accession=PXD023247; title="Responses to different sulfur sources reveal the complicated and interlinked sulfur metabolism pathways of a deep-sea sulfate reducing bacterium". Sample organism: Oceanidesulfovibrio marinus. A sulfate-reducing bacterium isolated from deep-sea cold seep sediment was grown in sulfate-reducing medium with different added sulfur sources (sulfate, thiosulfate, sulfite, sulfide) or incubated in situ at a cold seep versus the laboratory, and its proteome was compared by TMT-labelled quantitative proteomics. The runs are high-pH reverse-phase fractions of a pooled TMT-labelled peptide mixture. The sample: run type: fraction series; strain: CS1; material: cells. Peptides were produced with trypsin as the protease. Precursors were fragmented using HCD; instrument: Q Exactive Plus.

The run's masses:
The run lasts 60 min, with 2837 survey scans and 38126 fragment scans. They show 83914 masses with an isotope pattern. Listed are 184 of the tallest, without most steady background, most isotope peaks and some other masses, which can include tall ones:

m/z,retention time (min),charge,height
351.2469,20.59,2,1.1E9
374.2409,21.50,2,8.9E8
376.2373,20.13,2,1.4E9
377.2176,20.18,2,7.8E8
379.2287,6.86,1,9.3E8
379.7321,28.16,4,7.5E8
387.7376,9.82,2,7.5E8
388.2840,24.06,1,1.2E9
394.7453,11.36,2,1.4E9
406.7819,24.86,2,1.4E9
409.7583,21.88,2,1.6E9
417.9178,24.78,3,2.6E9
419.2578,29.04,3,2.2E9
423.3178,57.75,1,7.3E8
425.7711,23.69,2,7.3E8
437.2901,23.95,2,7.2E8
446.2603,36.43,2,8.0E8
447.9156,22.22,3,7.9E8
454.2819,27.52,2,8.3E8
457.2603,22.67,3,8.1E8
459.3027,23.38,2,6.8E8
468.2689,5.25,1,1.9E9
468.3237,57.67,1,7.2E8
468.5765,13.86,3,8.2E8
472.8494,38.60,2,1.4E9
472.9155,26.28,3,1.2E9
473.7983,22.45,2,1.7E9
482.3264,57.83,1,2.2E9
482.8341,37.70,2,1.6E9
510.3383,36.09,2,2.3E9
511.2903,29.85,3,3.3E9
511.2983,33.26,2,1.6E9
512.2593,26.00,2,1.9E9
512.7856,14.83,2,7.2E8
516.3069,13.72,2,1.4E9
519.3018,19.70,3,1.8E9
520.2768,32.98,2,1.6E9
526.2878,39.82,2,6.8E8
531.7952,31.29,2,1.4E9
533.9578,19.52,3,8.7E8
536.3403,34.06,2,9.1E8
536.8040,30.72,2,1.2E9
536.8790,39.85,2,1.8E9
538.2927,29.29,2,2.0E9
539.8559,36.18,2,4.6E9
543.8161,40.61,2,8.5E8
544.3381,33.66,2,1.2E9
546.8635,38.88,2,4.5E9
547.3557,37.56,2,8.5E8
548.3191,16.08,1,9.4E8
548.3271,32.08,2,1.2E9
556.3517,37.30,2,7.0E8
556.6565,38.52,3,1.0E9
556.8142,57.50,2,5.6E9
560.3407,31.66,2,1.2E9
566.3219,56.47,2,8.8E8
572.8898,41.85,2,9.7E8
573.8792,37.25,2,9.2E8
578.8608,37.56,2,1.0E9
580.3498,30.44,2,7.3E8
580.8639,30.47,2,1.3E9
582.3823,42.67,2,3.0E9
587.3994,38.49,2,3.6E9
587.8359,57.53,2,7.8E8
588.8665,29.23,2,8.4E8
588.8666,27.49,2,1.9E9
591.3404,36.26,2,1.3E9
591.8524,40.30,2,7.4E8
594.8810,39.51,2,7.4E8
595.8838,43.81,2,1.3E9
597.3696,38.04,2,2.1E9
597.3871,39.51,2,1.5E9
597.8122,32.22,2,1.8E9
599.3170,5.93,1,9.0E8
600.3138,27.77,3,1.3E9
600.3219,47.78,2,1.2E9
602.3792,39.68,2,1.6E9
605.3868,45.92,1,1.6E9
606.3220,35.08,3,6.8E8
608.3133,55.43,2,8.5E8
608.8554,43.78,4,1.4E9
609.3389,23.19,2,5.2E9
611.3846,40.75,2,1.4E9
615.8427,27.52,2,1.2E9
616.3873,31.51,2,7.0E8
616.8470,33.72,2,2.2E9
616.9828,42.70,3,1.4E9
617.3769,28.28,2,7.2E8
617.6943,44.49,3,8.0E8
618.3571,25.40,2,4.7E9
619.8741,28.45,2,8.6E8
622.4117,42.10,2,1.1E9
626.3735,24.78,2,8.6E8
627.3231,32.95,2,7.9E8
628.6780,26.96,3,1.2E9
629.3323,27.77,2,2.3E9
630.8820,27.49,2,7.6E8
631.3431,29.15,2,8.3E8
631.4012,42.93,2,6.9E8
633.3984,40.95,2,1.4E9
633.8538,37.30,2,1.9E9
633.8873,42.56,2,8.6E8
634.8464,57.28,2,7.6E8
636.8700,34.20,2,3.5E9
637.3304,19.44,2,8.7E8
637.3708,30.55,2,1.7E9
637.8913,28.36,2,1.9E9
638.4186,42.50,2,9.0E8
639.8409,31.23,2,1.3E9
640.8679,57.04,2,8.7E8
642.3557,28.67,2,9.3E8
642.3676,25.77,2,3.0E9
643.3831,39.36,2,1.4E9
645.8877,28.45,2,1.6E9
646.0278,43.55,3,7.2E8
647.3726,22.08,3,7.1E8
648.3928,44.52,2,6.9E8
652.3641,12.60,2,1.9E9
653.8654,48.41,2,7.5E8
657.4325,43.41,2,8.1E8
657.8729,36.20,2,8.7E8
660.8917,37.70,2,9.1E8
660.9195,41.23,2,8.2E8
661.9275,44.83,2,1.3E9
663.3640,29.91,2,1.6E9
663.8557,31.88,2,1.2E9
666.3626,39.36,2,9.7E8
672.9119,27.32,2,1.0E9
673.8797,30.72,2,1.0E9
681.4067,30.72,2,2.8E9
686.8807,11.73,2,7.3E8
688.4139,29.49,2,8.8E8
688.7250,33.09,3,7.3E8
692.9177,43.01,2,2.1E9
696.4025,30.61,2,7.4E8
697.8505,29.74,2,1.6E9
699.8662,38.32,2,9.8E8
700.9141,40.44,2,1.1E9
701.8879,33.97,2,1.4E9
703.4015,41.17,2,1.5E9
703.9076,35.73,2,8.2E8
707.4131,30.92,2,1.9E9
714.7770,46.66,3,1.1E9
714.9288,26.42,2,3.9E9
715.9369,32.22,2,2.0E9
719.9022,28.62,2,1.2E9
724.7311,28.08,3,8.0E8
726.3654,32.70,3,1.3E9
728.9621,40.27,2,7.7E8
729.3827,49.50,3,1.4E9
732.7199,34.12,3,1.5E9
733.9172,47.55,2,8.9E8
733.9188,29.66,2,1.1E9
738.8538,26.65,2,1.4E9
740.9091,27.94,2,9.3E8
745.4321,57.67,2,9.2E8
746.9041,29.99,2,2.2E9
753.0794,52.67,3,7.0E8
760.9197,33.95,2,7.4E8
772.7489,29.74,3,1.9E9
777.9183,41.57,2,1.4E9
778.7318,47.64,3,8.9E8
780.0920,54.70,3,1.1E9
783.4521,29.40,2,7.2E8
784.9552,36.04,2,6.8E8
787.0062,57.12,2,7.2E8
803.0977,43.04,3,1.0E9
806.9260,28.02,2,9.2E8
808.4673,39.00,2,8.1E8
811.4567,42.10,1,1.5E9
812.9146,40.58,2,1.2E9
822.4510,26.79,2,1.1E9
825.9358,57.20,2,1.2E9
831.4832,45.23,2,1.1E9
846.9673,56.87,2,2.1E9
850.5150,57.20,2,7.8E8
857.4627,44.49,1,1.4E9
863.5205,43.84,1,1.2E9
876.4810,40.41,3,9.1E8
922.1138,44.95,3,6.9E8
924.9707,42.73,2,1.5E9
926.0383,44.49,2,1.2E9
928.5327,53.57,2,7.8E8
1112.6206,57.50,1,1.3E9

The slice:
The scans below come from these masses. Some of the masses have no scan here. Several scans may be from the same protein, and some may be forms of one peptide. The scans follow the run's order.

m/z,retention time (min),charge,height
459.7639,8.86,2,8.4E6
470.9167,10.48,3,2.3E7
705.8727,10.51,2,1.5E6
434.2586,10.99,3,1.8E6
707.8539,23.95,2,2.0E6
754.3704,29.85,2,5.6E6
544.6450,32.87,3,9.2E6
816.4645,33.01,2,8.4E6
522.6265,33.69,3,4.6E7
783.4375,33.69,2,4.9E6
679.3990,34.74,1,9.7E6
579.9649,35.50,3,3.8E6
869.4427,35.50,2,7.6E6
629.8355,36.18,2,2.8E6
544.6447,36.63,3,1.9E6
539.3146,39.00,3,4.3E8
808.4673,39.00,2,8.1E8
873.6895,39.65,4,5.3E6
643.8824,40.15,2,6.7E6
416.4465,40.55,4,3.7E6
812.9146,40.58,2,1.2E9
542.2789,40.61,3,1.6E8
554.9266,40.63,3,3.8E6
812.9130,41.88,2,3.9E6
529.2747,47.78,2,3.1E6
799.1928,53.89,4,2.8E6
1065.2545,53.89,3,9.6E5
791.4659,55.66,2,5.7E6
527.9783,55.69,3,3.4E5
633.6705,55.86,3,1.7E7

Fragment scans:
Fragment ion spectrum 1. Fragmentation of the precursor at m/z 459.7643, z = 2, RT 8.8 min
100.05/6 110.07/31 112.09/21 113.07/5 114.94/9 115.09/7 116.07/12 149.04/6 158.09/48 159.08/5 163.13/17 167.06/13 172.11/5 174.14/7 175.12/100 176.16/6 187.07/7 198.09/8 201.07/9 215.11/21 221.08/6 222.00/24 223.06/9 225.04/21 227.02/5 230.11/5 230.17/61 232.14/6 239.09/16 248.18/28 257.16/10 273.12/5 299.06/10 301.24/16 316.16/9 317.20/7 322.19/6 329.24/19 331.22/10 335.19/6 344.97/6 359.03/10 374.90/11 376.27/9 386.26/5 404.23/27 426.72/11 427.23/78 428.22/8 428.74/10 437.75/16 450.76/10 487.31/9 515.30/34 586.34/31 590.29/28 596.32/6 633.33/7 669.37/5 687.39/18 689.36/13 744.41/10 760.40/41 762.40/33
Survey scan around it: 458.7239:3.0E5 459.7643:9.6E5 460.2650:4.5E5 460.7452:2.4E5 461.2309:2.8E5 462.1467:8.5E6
Peak annotations: imm(R-NH3) = 112.09, y1-NH3 = 158.09, y1 = 175.12, y2-NH3 = 215.11, internal ATG = 230.11, whole tag = 230.17, y2 = 232.14, a1 = 301.24, y3-NH3 = 316.16, b1 = 329.24, b2 = 386.26, y4 = 404.23, parent-H2O 2+ = 450.76, a3 = 487.31, b3 = 515.30, b4 = 586.34, y6 = 590.29, b5-H2O = 669.37, b5 = 687.39, b6 = 744.41
Proposed peptides: {"[+229.1629]-VGEATGR": "99%"}
Source protein: Pyruvate:ferredoxin oxidoreductase (nifJ, A0ABX6NC80)

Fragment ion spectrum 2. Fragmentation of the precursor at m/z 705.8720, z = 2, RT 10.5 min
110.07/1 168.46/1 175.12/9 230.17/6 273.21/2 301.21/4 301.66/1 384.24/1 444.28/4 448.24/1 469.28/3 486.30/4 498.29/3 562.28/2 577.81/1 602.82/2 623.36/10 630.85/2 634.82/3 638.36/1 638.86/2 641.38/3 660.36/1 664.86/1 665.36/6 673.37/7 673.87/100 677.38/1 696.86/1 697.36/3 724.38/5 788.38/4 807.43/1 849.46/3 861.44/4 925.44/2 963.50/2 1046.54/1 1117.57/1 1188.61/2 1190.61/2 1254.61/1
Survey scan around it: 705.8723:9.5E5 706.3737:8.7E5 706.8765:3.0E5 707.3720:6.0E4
Peak annotations: imm(H) = 110.07, y1 = 175.12, whole tag = 230.17, a1 = 273.21, b1 = 301.21, b2-CH4SO = 384.24, b2 = 448.24, y4-NH3 = 469.28, y4 = 486.30, b3-CH4SO = 498.29, b3 = 562.28, y5 = 623.36, parent-CH4SO 2+ = 673.87, parent-H2O 2+ = 696.86, parent-NH3 2+ = 697.36, b5-CH4SO = 724.38, b5 = 788.38, y7 = 849.46, b6-CH4SO = 861.44, b6 = 925.44, y8 = 963.50, y9-CH4SO = 1046.54
Proposed peptides: {"[+229.1629]-AM[+15.9949]NPEHPTIR": "99%"}
Source protein: Pyruvate:ferredoxin oxidoreductase (nifJ, A0ABX6NC80)

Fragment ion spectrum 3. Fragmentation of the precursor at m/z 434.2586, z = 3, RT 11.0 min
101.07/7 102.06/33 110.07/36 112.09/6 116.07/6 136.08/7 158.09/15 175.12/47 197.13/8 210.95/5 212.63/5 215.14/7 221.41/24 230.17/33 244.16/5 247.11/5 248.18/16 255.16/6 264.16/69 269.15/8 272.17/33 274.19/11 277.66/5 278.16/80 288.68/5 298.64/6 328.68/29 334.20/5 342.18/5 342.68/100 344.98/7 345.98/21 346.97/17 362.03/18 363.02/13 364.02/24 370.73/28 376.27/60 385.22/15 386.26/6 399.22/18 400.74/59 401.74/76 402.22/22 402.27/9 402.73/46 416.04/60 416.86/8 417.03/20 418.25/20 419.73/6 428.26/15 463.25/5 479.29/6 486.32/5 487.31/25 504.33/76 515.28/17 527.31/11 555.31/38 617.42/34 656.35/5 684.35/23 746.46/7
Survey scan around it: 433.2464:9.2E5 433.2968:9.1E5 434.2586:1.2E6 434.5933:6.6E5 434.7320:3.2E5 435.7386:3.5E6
Peak annotations: imm(Q) = 101.07, imm(E) = 102.06, imm(H) = 110.07, whole tag = 230.17, y2-NH3 2+ = 244.16, b3-H2O 2+ = 269.15, b3 2+ = 278.16, b4 2+ = 342.68, y1 = 376.27, b5 2+ = 399.22, b2 = 418.25, parent-H2O 3+ = 428.26, b6 2+ = 463.25, y2-H2O = 486.32, y2-NH3 = 487.31, y2 = 504.33, a3 = 527.31, b3 = 555.31, y3 = 617.42, a4 = 656.35, b4 = 684.35, y4 = 746.46
Proposed peptides: {"[+229.1629]-TSHEIQK[+229.1629]": "95%"}
Source protein: Pyruvate:ferredoxin oxidoreductase (nifJ, A0ABX6NC80)

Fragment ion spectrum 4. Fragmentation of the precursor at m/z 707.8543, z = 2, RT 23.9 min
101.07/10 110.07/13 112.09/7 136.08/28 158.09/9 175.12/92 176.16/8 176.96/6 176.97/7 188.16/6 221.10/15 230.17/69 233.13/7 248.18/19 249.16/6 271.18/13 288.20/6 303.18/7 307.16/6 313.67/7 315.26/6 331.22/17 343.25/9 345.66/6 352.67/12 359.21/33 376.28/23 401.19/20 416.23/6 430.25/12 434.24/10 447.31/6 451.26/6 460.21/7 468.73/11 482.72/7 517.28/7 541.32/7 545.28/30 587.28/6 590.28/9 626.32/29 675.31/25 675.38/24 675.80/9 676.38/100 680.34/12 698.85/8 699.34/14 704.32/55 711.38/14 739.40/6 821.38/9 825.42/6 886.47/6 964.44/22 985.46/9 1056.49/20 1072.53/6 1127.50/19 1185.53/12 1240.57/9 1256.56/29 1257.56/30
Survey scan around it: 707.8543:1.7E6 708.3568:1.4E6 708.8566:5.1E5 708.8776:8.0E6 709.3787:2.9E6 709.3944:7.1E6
Peak annotations: imm(R-NH3) = 112.09, imm(Y) = 136.08, y1-NH3 = 158.09, y1 = 175.12, whole tag = 230.17, y2-NH3 = 271.18, y2 = 288.20, a1 = 331.22, b1 = 359.21, b2 = 430.25, y3-NH3 = 434.24, y3 = 451.26, b3 = 590.28, parent-H2O 2+ = 698.85, parent-NH3 2+ = 699.34, b4 = 704.32, y5 = 711.38, y6 = 825.42, b6 = 964.44, y7 = 985.46, y8 = 1056.49, b7 = 1127.50
Proposed peptides: {"[+229.1629]-EAC[+57.0215]NPYYLR": "99%"}
Source protein: Pyruvate:ferredoxin oxidoreductase (nifJ, A0ABX6NC80)

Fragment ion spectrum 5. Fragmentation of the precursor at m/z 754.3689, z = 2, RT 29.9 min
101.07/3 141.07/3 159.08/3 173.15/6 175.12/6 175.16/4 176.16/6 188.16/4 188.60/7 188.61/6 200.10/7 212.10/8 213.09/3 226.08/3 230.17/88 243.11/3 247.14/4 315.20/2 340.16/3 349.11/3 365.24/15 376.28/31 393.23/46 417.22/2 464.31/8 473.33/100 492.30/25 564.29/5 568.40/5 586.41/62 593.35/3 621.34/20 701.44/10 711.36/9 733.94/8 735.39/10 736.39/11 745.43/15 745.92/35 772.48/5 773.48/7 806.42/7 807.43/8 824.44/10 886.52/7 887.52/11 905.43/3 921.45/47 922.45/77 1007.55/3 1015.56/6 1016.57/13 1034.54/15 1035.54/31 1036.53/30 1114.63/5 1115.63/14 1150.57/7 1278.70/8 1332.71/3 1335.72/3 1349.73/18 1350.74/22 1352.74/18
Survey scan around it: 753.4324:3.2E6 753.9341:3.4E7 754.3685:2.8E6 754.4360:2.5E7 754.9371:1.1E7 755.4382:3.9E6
Peak annotations: imm(Q) = 101.07, b2-H2O = 141.07, b2 = 159.08, y1 = 175.12, b3-H2O = 212.10, b4-H2O = 340.16, y3 = 417.22, y4 = 564.29, y5 = 711.36, y6 = 824.44, y7-H2O = 921.45, y8 = 1036.53, y9 = 1150.57
Proposed peptides: {"GTAQNPDIFFQNR": "99%"}
Source protein: Pyruvate:ferredoxin oxidoreductase (nifJ, A0ABX6NC80)

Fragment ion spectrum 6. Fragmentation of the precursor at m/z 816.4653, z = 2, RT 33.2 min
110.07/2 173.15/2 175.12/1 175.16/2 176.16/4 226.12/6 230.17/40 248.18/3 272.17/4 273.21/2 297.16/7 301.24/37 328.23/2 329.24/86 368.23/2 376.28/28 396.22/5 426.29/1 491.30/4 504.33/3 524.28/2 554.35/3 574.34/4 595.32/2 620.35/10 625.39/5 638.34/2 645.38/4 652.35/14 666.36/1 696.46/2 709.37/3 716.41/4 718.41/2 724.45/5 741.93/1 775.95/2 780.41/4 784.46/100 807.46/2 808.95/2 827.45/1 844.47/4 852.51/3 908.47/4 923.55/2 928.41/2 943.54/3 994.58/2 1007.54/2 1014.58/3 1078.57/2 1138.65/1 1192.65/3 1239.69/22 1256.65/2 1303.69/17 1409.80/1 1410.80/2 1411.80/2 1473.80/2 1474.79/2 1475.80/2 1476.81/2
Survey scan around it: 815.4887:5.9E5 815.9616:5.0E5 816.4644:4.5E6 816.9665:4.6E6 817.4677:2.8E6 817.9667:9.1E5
Peak annotations: internal PQ = 226.12, whole tag = 230.17, internal PQA = 297.16, a1 = 301.24, b1 = 329.24, y1 = 376.28, internal PQAV = 396.22, b2 = 426.29, y2 = 491.30, internal PQAVQ = 524.28, b3 = 554.35, y3-CH4SO = 574.34, internal PQAVQA = 595.32, y10-CH4SO 2+ = 620.35, b4 = 625.39, y3 = 638.34, y4-CH4SO = 645.38, y10 2+ = 652.35, a5 = 696.46, y4 = 709.37, y5-CH4SO = 716.41, b5 = 724.45, y5 = 780.41, parent-CH4SO 2+ = 784.46, parent-H2O 2+ = 807.46, y6-CH4SO = 844.47, b6 = 852.51, y6 = 908.47, b7 = 923.55, y7-CH4SO = 943.54, b8 = 994.58, y7 = 1007.54, y8-CH4SO = 1014.58, y8 = 1078.57, b10-CH4SO = 1192.65, y10-CH4SO = 1239.69, b10 = 1256.65, y10 = 1303.69
Proposed peptides: {"[+229.1629]-VPQAVQAAM[+15.9949]DK[+229.1629]": "99%"}
Source protein: Pyruvate:ferredoxin oxidoreductase (nifJ, A0ABX6NC80)

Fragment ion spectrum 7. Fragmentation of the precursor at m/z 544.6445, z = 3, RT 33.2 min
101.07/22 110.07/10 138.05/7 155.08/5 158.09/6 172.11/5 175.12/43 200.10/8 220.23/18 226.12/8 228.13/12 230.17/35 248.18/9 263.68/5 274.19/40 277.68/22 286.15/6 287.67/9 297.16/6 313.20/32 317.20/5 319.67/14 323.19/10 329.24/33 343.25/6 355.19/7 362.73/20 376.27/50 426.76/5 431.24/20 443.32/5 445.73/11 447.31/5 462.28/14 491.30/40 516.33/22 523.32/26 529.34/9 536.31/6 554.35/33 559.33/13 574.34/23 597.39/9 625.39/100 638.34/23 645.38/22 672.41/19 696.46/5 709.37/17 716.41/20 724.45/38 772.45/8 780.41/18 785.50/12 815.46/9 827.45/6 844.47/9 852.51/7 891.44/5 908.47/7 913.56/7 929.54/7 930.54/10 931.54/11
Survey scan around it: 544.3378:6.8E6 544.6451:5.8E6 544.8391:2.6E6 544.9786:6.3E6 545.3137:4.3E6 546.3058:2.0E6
The same neutral mass as scan 6, at another charge and at about the same time. The peaks in common include that scan's b5, b6, y1, y2, y3, y4, y5 and y6.
Peak annotations: imm(Q) = 101.07, whole tag = 230.17, y3-CH4SO 2+ = 287.67, internal PQA = 297.16, y3 2+ = 319.67, y4-CH4SO 2+ = 323.19, b1 = 329.24, y4 2+ = 355.19, y1 = 376.27, y6-H2O 2+ = 445.73, y2 = 491.30, b3 = 554.35, y3-CH4SO = 574.34, a4 = 597.39, b4 = 625.39, y3 = 638.34, y4-CH4SO = 645.38, a5 = 696.46, y4 = 709.37, y5-CH4SO = 716.41, b5 = 724.45, y5 = 780.41, y6-CH4SO = 844.47, b6 = 852.51, y6-NH3 = 891.44, y6 = 908.47
Proposed peptides: {"[+229.1629]-VPQAVQAAM[+15.9949]DK[+229.1629]": "99%"}
Source protein: Pyruvate:ferredoxin oxidoreductase (nifJ, A0ABX6NC80)

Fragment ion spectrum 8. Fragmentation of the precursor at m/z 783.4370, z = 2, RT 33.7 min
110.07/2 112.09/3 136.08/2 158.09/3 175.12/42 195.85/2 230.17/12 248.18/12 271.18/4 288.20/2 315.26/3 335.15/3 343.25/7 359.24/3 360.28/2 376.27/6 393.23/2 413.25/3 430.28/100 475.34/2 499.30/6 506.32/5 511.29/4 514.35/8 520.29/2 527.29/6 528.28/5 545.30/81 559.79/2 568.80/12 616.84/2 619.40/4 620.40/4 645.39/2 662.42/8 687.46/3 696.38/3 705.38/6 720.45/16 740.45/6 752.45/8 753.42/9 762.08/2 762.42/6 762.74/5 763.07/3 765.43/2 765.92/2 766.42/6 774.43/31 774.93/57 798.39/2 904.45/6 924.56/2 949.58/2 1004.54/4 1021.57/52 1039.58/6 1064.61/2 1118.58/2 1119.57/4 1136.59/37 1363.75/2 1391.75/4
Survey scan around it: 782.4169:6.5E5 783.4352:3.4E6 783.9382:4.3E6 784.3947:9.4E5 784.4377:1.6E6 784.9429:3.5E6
Peak annotations: imm(R-NH3) = 112.09, imm(Y) = 136.08, y1-NH3 = 158.09, y1 = 175.12, whole tag = 230.17, y2-NH3 = 271.18, y2 = 288.20, a1 = 315.26, b1 = 343.25, y3 = 359.24, y4-NH3 = 413.25, y4 = 430.28, b2 = 506.32, b6 2+ = 511.29, y5-NH3 = 528.28, y5 = 545.30, b7-H2O 2+ = 559.79, b7 2+ = 568.80, b3-NH3 = 645.39, b3 = 662.42, b10 2+ = 696.38, parent-H2O 2+ = 774.43, parent-NH3 2+ = 774.93, y8 = 904.45, b6-NH3 = 1004.54, b6 = 1021.57, b7-H2O = 1118.58, b7-NH3 = 1119.57, b7 = 1136.59, a10 = 1363.75, b10 = 1391.75
Proposed peptides: {"[+229.1629]-LYRPFDN[+0.9840]AALR": "99%"}
Source protein: Pyruvate:ferredoxin oxidoreductase (nifJ, A0ABX6NC80)

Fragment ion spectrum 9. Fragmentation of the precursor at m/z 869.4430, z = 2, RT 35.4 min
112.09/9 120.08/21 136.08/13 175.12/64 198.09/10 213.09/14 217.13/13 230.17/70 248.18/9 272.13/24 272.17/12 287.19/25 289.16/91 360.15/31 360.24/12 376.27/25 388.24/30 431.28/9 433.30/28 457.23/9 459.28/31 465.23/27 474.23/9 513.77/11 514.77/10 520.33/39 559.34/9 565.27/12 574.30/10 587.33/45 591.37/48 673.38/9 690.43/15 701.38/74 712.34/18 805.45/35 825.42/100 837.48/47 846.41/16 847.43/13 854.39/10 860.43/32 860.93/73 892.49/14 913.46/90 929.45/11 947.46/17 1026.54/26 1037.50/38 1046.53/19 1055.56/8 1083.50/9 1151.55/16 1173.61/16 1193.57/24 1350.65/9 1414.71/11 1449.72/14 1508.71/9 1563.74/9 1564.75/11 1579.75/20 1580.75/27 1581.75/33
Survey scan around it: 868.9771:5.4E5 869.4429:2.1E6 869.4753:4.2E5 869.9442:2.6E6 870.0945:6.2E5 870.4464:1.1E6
Peak annotations: imm(R-NH3) = 112.09, imm(F) = 120.08, y1 = 175.12, internal PD = 213.09, whole tag = 230.17, y2-NH3 = 272.13, b1 = 287.19, y2 = 289.16, a2 = 360.24, b2 = 388.24, a3 = 431.28, b3 = 459.28, a4 = 559.34, y4 = 565.27, b4 = 587.33, a5 = 673.38, b5 = 701.38, y5 = 712.34, y6 = 825.42, parent-H2O 2+ = 860.43, parent-NH3 2+ = 860.93, b7 = 913.46, b8 = 1026.54, y8 = 1037.50, y9 = 1151.55, b9 = 1173.61, y11 = 1350.65, b11 = 1449.72
Proposed peptides: {"[+229.1629]-GTAQNPDIFFQ[+0.9840]NR": "98%"}
Source protein: Pyruvate:ferredoxin oxidoreductase (nifJ, A0ABX6NC80)

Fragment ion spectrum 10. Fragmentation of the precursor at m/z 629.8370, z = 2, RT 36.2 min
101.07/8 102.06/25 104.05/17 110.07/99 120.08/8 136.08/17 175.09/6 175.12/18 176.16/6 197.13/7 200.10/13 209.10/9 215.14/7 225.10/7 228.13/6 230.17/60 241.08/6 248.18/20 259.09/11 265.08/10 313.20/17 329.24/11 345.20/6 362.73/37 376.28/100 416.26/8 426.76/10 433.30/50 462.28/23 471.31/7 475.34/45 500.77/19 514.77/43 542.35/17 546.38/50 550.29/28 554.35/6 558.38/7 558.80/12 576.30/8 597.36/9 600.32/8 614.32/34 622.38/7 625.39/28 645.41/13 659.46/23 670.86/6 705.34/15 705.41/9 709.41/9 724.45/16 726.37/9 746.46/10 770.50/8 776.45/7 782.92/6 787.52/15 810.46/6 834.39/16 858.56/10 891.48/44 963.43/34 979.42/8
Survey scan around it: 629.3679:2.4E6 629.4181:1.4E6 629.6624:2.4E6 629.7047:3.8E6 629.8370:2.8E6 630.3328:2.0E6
Against scan 7, this peptide measures about 373.25 Da lighter. The peaks in common include scan 7's b1, b3, b4 and b5. Shifted by that mass: that scan's y3 to 265.08 (y2 here).
Peak annotations: imm(Q) = 101.07, imm(M) = 104.05, whole tag = 230.17, y2 = 265.08, b1 = 329.24, b3 = 554.35, b4 = 625.39, b5 = 724.45
Proposed peptides: {"[+229.1629]-VPQAVQAAMD": "75%", "other": "25%"}
Source protein: Pyruvate:ferredoxin oxidoreductase (nifJ, A0ABX6NC80), if the peptide is right

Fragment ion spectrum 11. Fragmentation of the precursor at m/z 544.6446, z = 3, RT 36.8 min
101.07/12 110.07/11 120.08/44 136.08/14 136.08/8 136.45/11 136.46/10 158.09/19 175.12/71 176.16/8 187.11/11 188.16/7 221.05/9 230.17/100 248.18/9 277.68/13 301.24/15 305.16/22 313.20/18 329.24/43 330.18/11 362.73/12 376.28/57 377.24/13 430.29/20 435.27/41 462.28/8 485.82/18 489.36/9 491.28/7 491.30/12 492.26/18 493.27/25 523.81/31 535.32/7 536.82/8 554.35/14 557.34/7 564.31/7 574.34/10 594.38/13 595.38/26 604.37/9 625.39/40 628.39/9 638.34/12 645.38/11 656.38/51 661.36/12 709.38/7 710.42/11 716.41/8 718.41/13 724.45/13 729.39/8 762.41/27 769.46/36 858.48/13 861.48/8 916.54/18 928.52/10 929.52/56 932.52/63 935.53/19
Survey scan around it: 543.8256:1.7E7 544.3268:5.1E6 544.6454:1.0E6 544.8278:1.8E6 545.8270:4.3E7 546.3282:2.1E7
The same precursor as scan 7, but 4 min later. Shared peaks include scan 7's b1, b3, b4, b5, y1, y2, y3 and y4.
Peak annotations: imm(Q) = 101.07, whole tag = 230.17, a1 = 301.24, b1 = 329.24, y1 = 376.28, y2 = 491.30, b3 = 554.35, y3-CH4SO = 574.34, b4 = 625.39, y3 = 638.34, y4-CH4SO = 645.38, y4 = 709.38, y5-CH4SO = 716.41, b5 = 724.45
Proposed peptides: {"[+229.1629]-VPQAVQAAM[+15.9949]DK[+229.1629]": "99%"}
Source protein: Pyruvate:ferredoxin oxidoreductase (nifJ, A0ABX6NC80)

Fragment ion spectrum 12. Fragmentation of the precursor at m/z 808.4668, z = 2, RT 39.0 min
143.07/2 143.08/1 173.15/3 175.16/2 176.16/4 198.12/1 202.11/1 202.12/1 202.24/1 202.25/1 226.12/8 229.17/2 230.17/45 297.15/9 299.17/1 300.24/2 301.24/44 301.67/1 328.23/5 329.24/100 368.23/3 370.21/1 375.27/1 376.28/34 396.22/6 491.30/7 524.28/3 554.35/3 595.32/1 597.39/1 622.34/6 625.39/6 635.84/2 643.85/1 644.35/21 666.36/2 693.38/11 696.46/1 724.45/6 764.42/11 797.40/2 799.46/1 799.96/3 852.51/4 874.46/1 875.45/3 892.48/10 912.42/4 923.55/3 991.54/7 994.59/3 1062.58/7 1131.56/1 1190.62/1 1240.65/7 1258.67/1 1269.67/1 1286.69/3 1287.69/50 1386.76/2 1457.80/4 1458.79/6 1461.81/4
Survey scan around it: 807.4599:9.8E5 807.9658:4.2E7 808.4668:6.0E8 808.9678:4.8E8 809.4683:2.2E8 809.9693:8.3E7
Against scan 7, the neutral mass is about 15.99 Da lighter. Recurring here: scan 7's b1, b3, b4, b5, b6, y1 and y2. Shifted by that mass: that scan's y3 to 622.34, y4 to 693.38, y5 to 764.42, y6 to 892.48.
Peak annotations: internal AA = 143.08, internal PQ-CO = 198.12, internal PQ = 226.12, whole tag = 230.17, internal PQA = 297.15, internal QAV = 299.17, a1 = 301.24, b1 = 329.24, internal AVQA = 370.21, y1 = 376.28, internal PQAV = 396.22, y2 = 491.30, internal PQAVQ = 524.28, b3 = 554.35, internal PQAVQA = 595.32, a4 = 597.39, y3 = 622.34, b4 = 625.39, y10-NH3 2+ = 635.84, y10 2+ = 644.35, y4 = 693.38, a5 = 696.46, b5 = 724.45, y5 = 764.42, parent-H2O 2+ = 799.46, parent-NH3 2+ = 799.96, b6 = 852.51, y6-H2O = 874.46, y6-NH3 = 875.45, y6 = 892.48, b7 = 923.55, y7 = 991.54, b8 = 994.59, y8 = 1062.58, b10 = 1240.65, y10-H2O = 1269.67, y10 = 1287.69
Proposed peptides: {"[+229.1629]-VPQAVQAAMDK[+229.1629]": "99%"}
Source protein: Pyruvate:ferredoxin oxidoreductase (nifJ, A0ABX6NC80)

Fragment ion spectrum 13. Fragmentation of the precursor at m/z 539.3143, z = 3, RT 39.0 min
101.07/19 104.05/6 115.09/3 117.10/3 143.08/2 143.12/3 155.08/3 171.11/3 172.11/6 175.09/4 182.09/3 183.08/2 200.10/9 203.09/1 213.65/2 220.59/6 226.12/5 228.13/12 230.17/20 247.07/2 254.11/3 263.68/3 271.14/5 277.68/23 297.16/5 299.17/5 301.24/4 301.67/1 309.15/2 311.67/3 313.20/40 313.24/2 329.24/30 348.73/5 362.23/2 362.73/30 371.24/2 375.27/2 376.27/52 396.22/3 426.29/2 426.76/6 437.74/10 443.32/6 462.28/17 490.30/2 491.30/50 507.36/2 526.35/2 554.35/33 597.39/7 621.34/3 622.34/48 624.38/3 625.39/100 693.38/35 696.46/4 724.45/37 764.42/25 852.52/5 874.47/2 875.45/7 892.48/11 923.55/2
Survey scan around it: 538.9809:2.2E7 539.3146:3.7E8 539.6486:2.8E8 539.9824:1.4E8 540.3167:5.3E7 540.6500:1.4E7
Same neutral mass as scan 12, in a different charge state and at about the same time. The peaks in common include that scan's b6, b7, y1, y2, y3, y4, y5 and y6.
Peak annotations: imm(Q) = 101.07, imm(M) = 104.05, internal AA-CO = 115.09, internal AA = 143.08, internal AV-CO = 143.12, internal AV = 171.11, internal QA-CO = 172.11, internal AM-CO = 175.09, internal QA = 200.10, internal AM = 203.09, internal PQ = 226.12, internal VQ = 228.13, whole tag = 230.17, internal MD = 247.07, internal QAA = 271.14, internal PQA = 297.16, internal QAV = 299.17, a1 = 301.24, y3 2+ = 311.67, b1 = 329.24, y1 = 376.27, internal PQAV = 396.22, b2 = 426.29, y6-H2O 2+ = 437.74, y2 = 491.30, a3 = 526.35, b3 = 554.35, a4 = 597.39, y3 = 622.34, b4 = 625.39, y4 = 693.38, a5 = 696.46, b5 = 724.45, y5 = 764.42, b6 = 852.52, y6-H2O = 874.47, y6-NH3 = 875.45, y6 = 892.48, b7 = 923.55
Proposed peptides: {"[+229.1629]-VPQAVQAAMDK[+229.1629]": "99%"}
Source protein: Pyruvate:ferredoxin oxidoreductase (nifJ, A0ABX6NC80)

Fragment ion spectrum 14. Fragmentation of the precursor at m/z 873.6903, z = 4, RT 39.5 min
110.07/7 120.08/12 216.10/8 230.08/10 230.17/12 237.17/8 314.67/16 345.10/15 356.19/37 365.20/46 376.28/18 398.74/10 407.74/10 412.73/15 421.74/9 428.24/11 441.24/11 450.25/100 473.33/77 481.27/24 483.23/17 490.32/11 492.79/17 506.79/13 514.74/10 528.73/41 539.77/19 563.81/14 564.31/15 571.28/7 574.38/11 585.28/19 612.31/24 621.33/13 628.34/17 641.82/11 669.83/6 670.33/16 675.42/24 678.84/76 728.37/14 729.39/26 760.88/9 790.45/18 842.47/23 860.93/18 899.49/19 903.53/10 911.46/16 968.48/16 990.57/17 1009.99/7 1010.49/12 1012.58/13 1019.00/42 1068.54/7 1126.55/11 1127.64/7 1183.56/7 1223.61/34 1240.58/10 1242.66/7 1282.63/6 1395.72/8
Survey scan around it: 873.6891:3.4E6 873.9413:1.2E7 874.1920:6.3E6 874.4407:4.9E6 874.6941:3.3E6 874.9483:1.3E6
Peak annotations: imm(H) = 110.07, imm(F) = 120.08, internal TN = 216.10, internal ND = 230.08, whole tag = 230.17, y2 2+ = 237.17, b3 2+ = 314.67, internal NDD = 345.10, b4-H2O 2+ = 356.19, b4 2+ = 365.20, y1 = 376.28, b5-H2O 2+ = 412.73, b5 2+ = 421.74, b6-H2O 2+ = 441.24, b6 2+ = 450.25, y2 = 473.33, b2 = 481.27, b7 2+ = 506.79, b8 2+ = 563.81, y8 2+ = 564.31, y3 = 574.38, b9 2+ = 621.33, b3 = 628.34, b10-H2O 2+ = 669.83, b10-NH3 2+ = 670.33, y4 = 675.42, b10 2+ = 678.84, b11 2+ = 728.37, b4 = 729.39, y11 2+ = 760.88, y5 = 790.45, b5 = 842.47, y13 2+ = 860.93, b6 = 899.49, y6 = 903.53, y14 2+ = 911.46, y15 2+ = 968.48, y7 = 990.57, y16-H2O 2+ = 1009.99, y16-NH3 2+ = 1010.49, b7 = 1012.58, y16 2+ = 1019.00, y17 2+ = 1068.54, y19 2+ = 1183.56, y20 2+ = 1240.58, y9 = 1242.66
Proposed peptides: {"[+229.1629]-NHFTIGINDDVTNTSLDYDHSLDTTPK[+229.1629]": "99%"}
Source protein: Pyruvate:ferredoxin oxidoreductase (nifJ, A0ABX6NC80)

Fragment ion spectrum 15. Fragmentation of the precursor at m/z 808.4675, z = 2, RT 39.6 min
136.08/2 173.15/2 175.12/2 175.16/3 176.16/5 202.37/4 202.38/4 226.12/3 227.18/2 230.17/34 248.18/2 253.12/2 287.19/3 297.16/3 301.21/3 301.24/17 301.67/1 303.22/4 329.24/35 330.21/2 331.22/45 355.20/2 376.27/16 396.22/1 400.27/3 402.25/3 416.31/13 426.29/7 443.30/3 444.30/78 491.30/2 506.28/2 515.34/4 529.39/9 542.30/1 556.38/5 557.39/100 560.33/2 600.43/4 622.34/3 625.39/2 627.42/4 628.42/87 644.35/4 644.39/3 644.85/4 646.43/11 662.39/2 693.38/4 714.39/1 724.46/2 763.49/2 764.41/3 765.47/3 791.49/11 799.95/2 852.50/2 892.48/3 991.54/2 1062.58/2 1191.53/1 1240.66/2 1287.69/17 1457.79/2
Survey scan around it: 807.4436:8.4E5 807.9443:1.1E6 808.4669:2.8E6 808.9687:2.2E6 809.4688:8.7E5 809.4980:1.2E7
The same neutral mass as scan 13, at another charge. Shared peaks include that scan's b4, b5, y1, y2, y3, y4, y5 and y6.
Peak annotations: whole tag = 230.17, internal PQA = 297.16, a1 = 301.24, b1 = 329.24, y1 = 376.27, internal PQAV = 396.22, b2 = 426.29, y2 = 491.30, y3 = 622.34, b4 = 625.39, y10 2+ = 644.35, y10 2+ 13C = 644.85, y4 = 693.38, b5 = 724.46, y5 = 764.41, parent-NH3 2+ = 799.95, y6 = 892.48, y7 = 991.54, y8 = 1062.58, b10 = 1240.66, y10 = 1287.69
Proposed peptides: {"[+229.1629]-VPQAVQAAMDK[+229.1629]": "99%"}
Source protein: Pyruvate:ferredoxin oxidoreductase (nifJ, A0ABX6NC80)

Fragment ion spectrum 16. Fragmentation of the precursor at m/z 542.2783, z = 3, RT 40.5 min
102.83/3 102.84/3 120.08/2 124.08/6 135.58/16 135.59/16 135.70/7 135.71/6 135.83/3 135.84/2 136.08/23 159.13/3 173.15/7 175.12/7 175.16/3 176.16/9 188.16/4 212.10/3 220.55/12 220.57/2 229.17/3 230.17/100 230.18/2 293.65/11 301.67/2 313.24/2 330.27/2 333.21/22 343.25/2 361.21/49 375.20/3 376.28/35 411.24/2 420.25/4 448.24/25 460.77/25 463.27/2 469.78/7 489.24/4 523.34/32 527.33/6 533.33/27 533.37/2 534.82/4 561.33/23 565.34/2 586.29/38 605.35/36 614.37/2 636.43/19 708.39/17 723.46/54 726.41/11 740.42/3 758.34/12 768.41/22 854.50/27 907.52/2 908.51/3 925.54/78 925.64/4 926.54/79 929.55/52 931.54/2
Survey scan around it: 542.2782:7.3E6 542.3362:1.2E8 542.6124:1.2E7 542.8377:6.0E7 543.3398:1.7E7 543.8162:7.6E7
Peak annotations: imm(F) = 120.08, imm(Y) = 136.08, y1 = 175.12, whole tag = 230.17, y5 2+ = 293.65, b1 = 343.25, y3 = 375.20, y4 = 489.24, y5 = 586.29, b3 = 605.35, a4 = 740.42, y7 = 758.34, b4 = 768.41
Proposed peptides: {"[+229.1629]-LFDYVGDPNAER": "99%"}
Source protein: Pyruvate:ferredoxin oxidoreductase (nifJ, A0ABX6NC80)

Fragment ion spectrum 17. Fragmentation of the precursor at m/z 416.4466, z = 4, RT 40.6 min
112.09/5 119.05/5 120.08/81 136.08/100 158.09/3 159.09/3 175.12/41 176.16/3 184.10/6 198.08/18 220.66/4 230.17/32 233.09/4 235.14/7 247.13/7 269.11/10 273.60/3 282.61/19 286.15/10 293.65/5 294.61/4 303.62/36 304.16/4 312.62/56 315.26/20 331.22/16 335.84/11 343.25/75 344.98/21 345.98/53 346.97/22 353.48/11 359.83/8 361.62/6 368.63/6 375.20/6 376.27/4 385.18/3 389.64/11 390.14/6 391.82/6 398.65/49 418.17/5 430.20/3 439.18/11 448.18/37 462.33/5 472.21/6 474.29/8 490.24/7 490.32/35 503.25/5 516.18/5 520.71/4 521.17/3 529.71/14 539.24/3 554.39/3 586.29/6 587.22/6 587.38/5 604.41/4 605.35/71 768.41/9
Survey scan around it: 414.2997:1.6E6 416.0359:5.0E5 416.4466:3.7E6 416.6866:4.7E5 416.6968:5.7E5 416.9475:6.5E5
Compared with scan 16, the neutral mass is about 37.94 Da heavier. Recurring here: that scan's b1, b3, b4, y1, y3, y5 and y5 2+.
Peak annotations: imm(R-NH3) = 112.09, imm(F) = 120.08, imm(Y) = 136.08, y1-NH3 = 158.09, y1 = 175.12, whole tag = 230.17, y2-H2O = 286.15, y5 2+ = 293.65, y2 = 304.16, a1 = 315.26, b1 = 343.25, y6-NH3 2+ = 361.62, y3 = 375.20, y7-H2O 2+ = 389.64, y7-NH3 2+ = 390.14, y7 2+ = 398.65, y8-H2O 2+ = 439.18, y8 2+ = 448.18, a2 = 462.33, y4-NH3 = 472.21, b2 = 490.32, y9-H2O 2+ = 520.71, y9 2+ = 529.71, y5 = 586.29, y10 2+ = 587.22, b3 = 605.35, b4 = 768.41
Proposed peptides: {"[+229.1629]-LFDYVGDPNAER with a calcium ion in place of two protons (+37.947 Da); the site is not settled": "90%"}
Source protein: Pyruvate:ferredoxin oxidoreductase (nifJ, A0ABX6NC80)

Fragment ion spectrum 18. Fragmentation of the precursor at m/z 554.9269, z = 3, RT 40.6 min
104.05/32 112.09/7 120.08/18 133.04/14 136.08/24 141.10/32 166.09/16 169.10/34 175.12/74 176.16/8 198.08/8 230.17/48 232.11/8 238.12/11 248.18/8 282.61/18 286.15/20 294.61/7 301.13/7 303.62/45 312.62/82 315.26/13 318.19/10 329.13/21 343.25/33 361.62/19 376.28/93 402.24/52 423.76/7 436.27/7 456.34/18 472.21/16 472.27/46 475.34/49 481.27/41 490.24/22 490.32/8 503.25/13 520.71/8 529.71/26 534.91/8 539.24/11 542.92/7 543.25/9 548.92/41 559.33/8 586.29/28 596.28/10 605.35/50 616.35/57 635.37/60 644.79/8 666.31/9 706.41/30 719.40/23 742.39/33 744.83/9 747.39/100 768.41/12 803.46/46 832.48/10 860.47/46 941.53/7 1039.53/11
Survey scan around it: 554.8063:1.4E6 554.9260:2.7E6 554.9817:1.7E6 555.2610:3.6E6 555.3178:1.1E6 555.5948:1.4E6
Same neutral mass as scan 17, in a different charge state and at about the same time. Recurring here: scan 17's b1, b2, b3, b4, y1, y5 and y9 2+.
Peak annotations: imm(R-NH3) = 112.09, imm(F) = 120.08, imm(Y) = 136.08, y1 = 175.12, whole tag = 230.17, y2-H2O = 286.15, a1 = 315.26, b1 = 343.25, y6-NH3 2+ = 361.62, y4-NH3 = 472.21, b2 = 490.32, y9-H2O 2+ = 520.71, y9 2+ = 529.71, parent-H2O 3+ = 548.92, y5 = 586.29, b3 = 605.35, b4 = 768.41
Proposed peptides: {"[+229.1629]-LFDYVGDPNAER and a calcium ion in place of two protons (+37.947 Da), position not fixed by the fragments": "90%"}
Source protein: Pyruvate:ferredoxin oxidoreductase (nifJ, A0ABX6NC80)

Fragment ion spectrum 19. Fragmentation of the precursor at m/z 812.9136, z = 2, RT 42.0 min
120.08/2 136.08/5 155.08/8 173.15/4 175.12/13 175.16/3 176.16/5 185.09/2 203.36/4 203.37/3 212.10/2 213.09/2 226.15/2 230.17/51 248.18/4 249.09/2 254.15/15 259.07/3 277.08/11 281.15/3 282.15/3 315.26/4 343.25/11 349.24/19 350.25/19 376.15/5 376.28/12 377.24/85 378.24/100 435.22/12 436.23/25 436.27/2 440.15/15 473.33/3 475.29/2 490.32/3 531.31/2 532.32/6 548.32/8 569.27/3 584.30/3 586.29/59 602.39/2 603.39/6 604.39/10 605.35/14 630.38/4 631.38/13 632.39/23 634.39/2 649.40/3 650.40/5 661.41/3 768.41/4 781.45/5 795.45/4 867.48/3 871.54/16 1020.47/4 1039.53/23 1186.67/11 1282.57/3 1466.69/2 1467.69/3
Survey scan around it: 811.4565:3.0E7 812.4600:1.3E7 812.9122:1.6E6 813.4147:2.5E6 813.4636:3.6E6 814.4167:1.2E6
Same neutral mass as scan 16, at another charge. The peaks in common include that scan's b1, b3, b4, y1 and y5.
Peak annotations: imm(F) = 120.08, imm(Y) = 136.08, y1 = 175.12, whole tag = 230.17, a1 = 315.26, b1 = 343.25, b2 = 490.32, y5-NH3 = 569.27, y5 = 586.29, b3 = 605.35, b4 = 768.41, b5 = 867.48, y9 = 1020.47, b7 = 1039.53, y11 = 1282.57
Proposed peptides: {"[+229.1629]-LFDYVGDPNAER": "99%"}
Source protein: Pyruvate:ferredoxin oxidoreductase (nifJ, A0ABX6NC80)

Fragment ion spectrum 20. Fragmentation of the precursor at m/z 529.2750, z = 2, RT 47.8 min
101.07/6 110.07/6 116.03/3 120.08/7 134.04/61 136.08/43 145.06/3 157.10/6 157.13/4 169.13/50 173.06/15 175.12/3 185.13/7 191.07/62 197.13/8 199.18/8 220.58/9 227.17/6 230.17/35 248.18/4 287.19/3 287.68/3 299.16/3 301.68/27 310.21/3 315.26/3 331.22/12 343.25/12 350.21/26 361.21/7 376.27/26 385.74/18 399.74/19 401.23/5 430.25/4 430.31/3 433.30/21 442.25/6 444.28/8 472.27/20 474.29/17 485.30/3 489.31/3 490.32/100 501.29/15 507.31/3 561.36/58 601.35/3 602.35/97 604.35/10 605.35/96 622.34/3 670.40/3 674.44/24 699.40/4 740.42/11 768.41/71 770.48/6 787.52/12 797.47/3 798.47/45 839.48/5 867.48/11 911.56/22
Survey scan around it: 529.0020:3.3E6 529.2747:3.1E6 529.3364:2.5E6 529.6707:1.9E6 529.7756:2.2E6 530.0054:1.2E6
Relative to scan 19, this peptide measures about 567.28 Da lighter. The peaks in common include scan 19's b1, b2, b3, b4 and b5.
Peak annotations: y1-H2O = 116.03, imm(F) = 120.08, y1 = 134.04, imm(Y) = 136.08, internal VG = 157.10, y2-H2O = 173.06, y2 = 191.07, whole tag = 230.17, a1 = 315.26, b1 = 343.25, b2 = 490.32, b3 = 605.35, a4 = 740.42, b4 = 768.41, a5 = 839.48, b5 = 867.48
Proposed peptides: {"[+229.1629]-LFDYVGD": "98%"}
Source protein: Pyruvate:ferredoxin oxidoreductase (nifJ, A0ABX6NC80)

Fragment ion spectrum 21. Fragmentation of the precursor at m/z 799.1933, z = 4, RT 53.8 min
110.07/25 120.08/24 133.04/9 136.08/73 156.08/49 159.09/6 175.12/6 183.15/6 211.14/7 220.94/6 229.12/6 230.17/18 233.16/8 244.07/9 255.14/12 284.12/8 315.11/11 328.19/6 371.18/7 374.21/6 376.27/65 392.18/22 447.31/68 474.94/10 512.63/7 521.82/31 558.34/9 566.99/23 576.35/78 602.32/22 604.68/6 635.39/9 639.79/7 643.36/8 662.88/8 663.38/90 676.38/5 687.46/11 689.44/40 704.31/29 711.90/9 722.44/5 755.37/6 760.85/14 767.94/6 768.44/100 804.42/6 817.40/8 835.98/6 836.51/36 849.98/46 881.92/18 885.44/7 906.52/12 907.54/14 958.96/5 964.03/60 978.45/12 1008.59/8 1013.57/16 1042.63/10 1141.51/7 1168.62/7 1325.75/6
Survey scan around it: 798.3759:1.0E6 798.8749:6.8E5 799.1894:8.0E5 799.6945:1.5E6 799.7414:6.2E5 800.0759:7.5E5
Peak annotations: imm(F) = 120.08, imm(C(cam)) = 133.04, imm(Y) = 136.08, internal PL-CO = 183.15, internal PL = 211.14, internal LD = 229.12, whole tag = 230.17, internal EPG = 284.12, internal LDV = 328.19, internal PLY = 374.21, y1 = 376.27, internal YLD = 392.18, y2 = 447.31, b6 2+ = 521.82, y3-H2O = 558.34, y3 = 576.35, internal PLYLD = 602.32, b9 2+ = 663.38, y4 = 689.44, b10 2+ = 711.90, b11 2+ = 768.44, y5 = 836.51, b12 2+ = 849.98, b13 2+ = 906.52, y6 = 907.54, b14 2+ = 964.03, y7 = 1008.59, b15 2+ = 1013.57, b6 = 1042.63, y8 = 1168.62, b9 = 1325.75
Proposed peptides: {"[+229.1629]-TK[+229.1629]EPGAPGEPLYLDVC[+57.0215]TAFLEAK[+229.1629]": "99%"}
Source protein: Pyruvate:ferredoxin oxidoreductase (nifJ, A0ABX6NC80)

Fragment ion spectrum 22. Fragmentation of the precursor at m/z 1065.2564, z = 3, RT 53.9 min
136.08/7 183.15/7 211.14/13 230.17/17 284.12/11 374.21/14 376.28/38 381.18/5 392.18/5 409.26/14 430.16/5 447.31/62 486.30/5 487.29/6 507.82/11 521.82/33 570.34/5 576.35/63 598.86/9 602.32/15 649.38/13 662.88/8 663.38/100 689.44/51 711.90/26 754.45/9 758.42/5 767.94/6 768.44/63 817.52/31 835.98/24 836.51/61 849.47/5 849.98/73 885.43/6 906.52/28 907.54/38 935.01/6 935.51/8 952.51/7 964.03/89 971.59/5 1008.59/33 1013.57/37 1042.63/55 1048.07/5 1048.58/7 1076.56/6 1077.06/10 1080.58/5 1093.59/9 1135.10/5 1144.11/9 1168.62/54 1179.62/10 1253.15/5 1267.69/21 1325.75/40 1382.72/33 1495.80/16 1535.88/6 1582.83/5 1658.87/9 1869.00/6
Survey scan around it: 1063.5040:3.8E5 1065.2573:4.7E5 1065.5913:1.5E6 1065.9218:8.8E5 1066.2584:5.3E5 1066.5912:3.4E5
Same neutral mass as scan 21, at another charge and at about the same time. The peaks in common include that scan's y1, y2, y3, y4, y5, y6, y7 and y8.
Peak annotations: imm(Y) = 136.08, internal PL-CO = 183.15, internal PL = 211.14, whole tag = 230.17, internal EPG = 284.12, internal PLY = 374.21, y1 = 376.28, internal PGEP = 381.18, internal YLD = 392.18, b3 2+ = 409.26, y2 = 447.31, b5 2+ = 486.30, internal PLYL = 487.29, b6 2+ = 521.82, b7 2+ = 570.34, y3 = 576.35, b8 2+ = 598.86, internal PLYLD = 602.32, b9 2+ = 663.38, y4 = 689.44, b10 2+ = 711.90, b11 2+ = 768.44, b3 = 817.52, y5 = 836.51, b12 2+ = 849.98, b13 2+ = 906.52, y6 = 907.54, y14 2+ = 935.01, y14 2+ 13C = 935.51, b14 2+ = 964.03, b5 = 971.59, y7 = 1008.59, b15 2+ = 1013.57, b6 = 1042.63, y17 2+ = 1076.56, y17 2+ 13C = 1077.06, b16 2+ = 1093.59, b17-H2O 2+ = 1135.10, b17 2+ = 1144.11, y8 = 1168.62, b18 2+ = 1179.62, b19 2+ = 1253.15, y9 = 1267.69, b9 = 1325.75, y10 = 1382.72, y11 = 1495.80, b11 = 1535.88, y12 = 1658.87, y14 = 1869.00
Proposed peptides: {"[+229.1629]-TK[+229.1629]EPGAPGEPLYLDVC[+57.0215]TAFLEAK[+229.1629]": "99%"}
Source protein: Pyruvate:ferredoxin oxidoreductase (nifJ, A0ABX6NC80)

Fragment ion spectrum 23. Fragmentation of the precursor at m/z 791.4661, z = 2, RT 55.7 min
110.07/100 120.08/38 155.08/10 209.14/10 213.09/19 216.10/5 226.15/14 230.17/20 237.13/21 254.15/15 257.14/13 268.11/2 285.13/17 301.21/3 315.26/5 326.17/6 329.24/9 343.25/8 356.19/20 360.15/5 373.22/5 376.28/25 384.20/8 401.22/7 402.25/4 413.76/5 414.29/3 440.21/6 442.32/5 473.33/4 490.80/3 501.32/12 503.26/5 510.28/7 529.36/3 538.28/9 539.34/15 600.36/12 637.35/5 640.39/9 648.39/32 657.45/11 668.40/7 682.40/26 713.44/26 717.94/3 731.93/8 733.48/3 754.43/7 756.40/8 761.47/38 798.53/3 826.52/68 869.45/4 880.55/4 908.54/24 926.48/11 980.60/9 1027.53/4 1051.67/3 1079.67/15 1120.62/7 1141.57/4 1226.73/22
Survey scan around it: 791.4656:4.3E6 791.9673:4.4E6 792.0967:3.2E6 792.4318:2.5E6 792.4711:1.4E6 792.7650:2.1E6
Peak annotations: imm(H) = 110.07, imm(F) = 120.08, internal PG = 155.08, internal HV-CO = 209.14, whole tag = 230.17, internal HV = 237.13, internal PGV = 254.15, internal FH-CO = 257.14, internal FH = 285.13, a1 = 315.26, b1 = 343.25, y3 = 356.19, internal VFH = 384.20, internal PGVF = 401.22, b2 = 414.29, y4 = 503.26, internal PGVFH = 538.28, b4 = 600.36, internal PGVFHV = 637.35, b11 2+ = 682.40, b5 = 713.44, b12 2+ = 731.93, y7 = 756.40, a6 = 798.53, b6 = 826.52, b8 = 980.60, a9 = 1051.67, b9 = 1079.67, b10 = 1226.73
Proposed peptides: {"[+229.1629]-IAGELLPGVFHVT": "99%"}
Source protein: Pyruvate:ferredoxin oxidoreductase (nifJ, A0ABX6NC80)

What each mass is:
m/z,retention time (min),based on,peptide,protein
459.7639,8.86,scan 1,[+229.1629]-VGEATGR,nifJ
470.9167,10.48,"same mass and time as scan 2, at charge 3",[+229.1629]-AM[+15.9949]NPEHPTIR,nifJ
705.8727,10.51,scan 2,[+229.1629]-AM[+15.9949]NPEHPTIR,nifJ
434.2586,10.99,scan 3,[+229.1629]-TSHEIQK[+229.1629],nifJ
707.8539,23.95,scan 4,[+229.1629]-EAC[+57.0215]NPYYLR,nifJ
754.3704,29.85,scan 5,GTAQNPDIFFQNR,nifJ
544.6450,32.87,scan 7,[+229.1629]-VPQAVQAAM[+15.9949]DK[+229.1629],nifJ
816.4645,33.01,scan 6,[+229.1629]-VPQAVQAAM[+15.9949]DK[+229.1629],nifJ
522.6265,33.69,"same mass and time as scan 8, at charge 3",[+229.1629]-LYRPFDN[+0.9840]AALR,nifJ
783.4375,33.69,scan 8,[+229.1629]-LYRPFDN[+0.9840]AALR,nifJ
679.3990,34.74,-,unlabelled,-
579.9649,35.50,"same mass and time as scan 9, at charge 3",[+229.1629]-GTAQNPDIFFQ[+0.9840]NR,nifJ
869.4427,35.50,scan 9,[+229.1629]-GTAQNPDIFFQ[+0.9840]NR,nifJ
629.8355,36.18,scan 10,[+229.1629]-VPQAVQAAMD (uncertain),"nifJ, if the peptide is right"
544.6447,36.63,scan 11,[+229.1629]-VPQAVQAAM[+15.9949]DK[+229.1629],nifJ
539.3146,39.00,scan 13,[+229.1629]-VPQAVQAAMDK[+229.1629],nifJ
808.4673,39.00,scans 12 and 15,[+229.1629]-VPQAVQAAMDK[+229.1629],nifJ
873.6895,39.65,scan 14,[+229.1629]-NHFTIGINDDVTNTSLDYDHSLDTTPK[+229.1629],nifJ
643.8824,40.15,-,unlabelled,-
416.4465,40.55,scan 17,"[+229.1629]-LFDYVGDPNAER and a calcium ion in place of two protons (+37.947 Da), position not fixed by the fragments",nifJ
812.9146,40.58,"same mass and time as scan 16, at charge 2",[+229.1629]-LFDYVGDPNAER,nifJ
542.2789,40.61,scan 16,[+229.1629]-LFDYVGDPNAER,nifJ
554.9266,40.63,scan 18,[+229.1629]-LFDYVGDPNAER with a calcium ion in place of two protons (+37.947 Da) (unlocalised),nifJ
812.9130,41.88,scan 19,[+229.1629]-LFDYVGDPNAER,nifJ
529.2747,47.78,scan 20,[+229.1629]-LFDYVGD,nifJ
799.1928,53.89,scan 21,[+229.1629]-TK[+229.1629]EPGAPGEPLYLDVC[+57.0215]TAFLEAK[+229.1629],nifJ
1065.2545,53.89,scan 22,[+229.1629]-TK[+229.1629]EPGAPGEPLYLDVC[+57.0215]TAFLEAK[+229.1629],nifJ
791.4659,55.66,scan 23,[+229.1629]-IAGELLPGVFHVT,nifJ
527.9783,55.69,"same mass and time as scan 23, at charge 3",[+229.1629]-IAGELLPGVFHVT,nifJ
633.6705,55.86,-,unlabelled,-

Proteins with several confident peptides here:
- Scans 1, 2, 3, 4, 5, 6, 7, 8, 9, 11, 12, 13, 14, 15, 16, 17, 18, 19, 20, 21, 22 and 23: 12 peptides of Pyruvate:ferredoxin oxidoreductase (nifJ, A0ABX6NC80). These scans cover residues 100-112, 176-182, 207-256, 260-271, 304-314, 330-352 and 387-413 of its 1219 residues. Scan 10 may belong here too.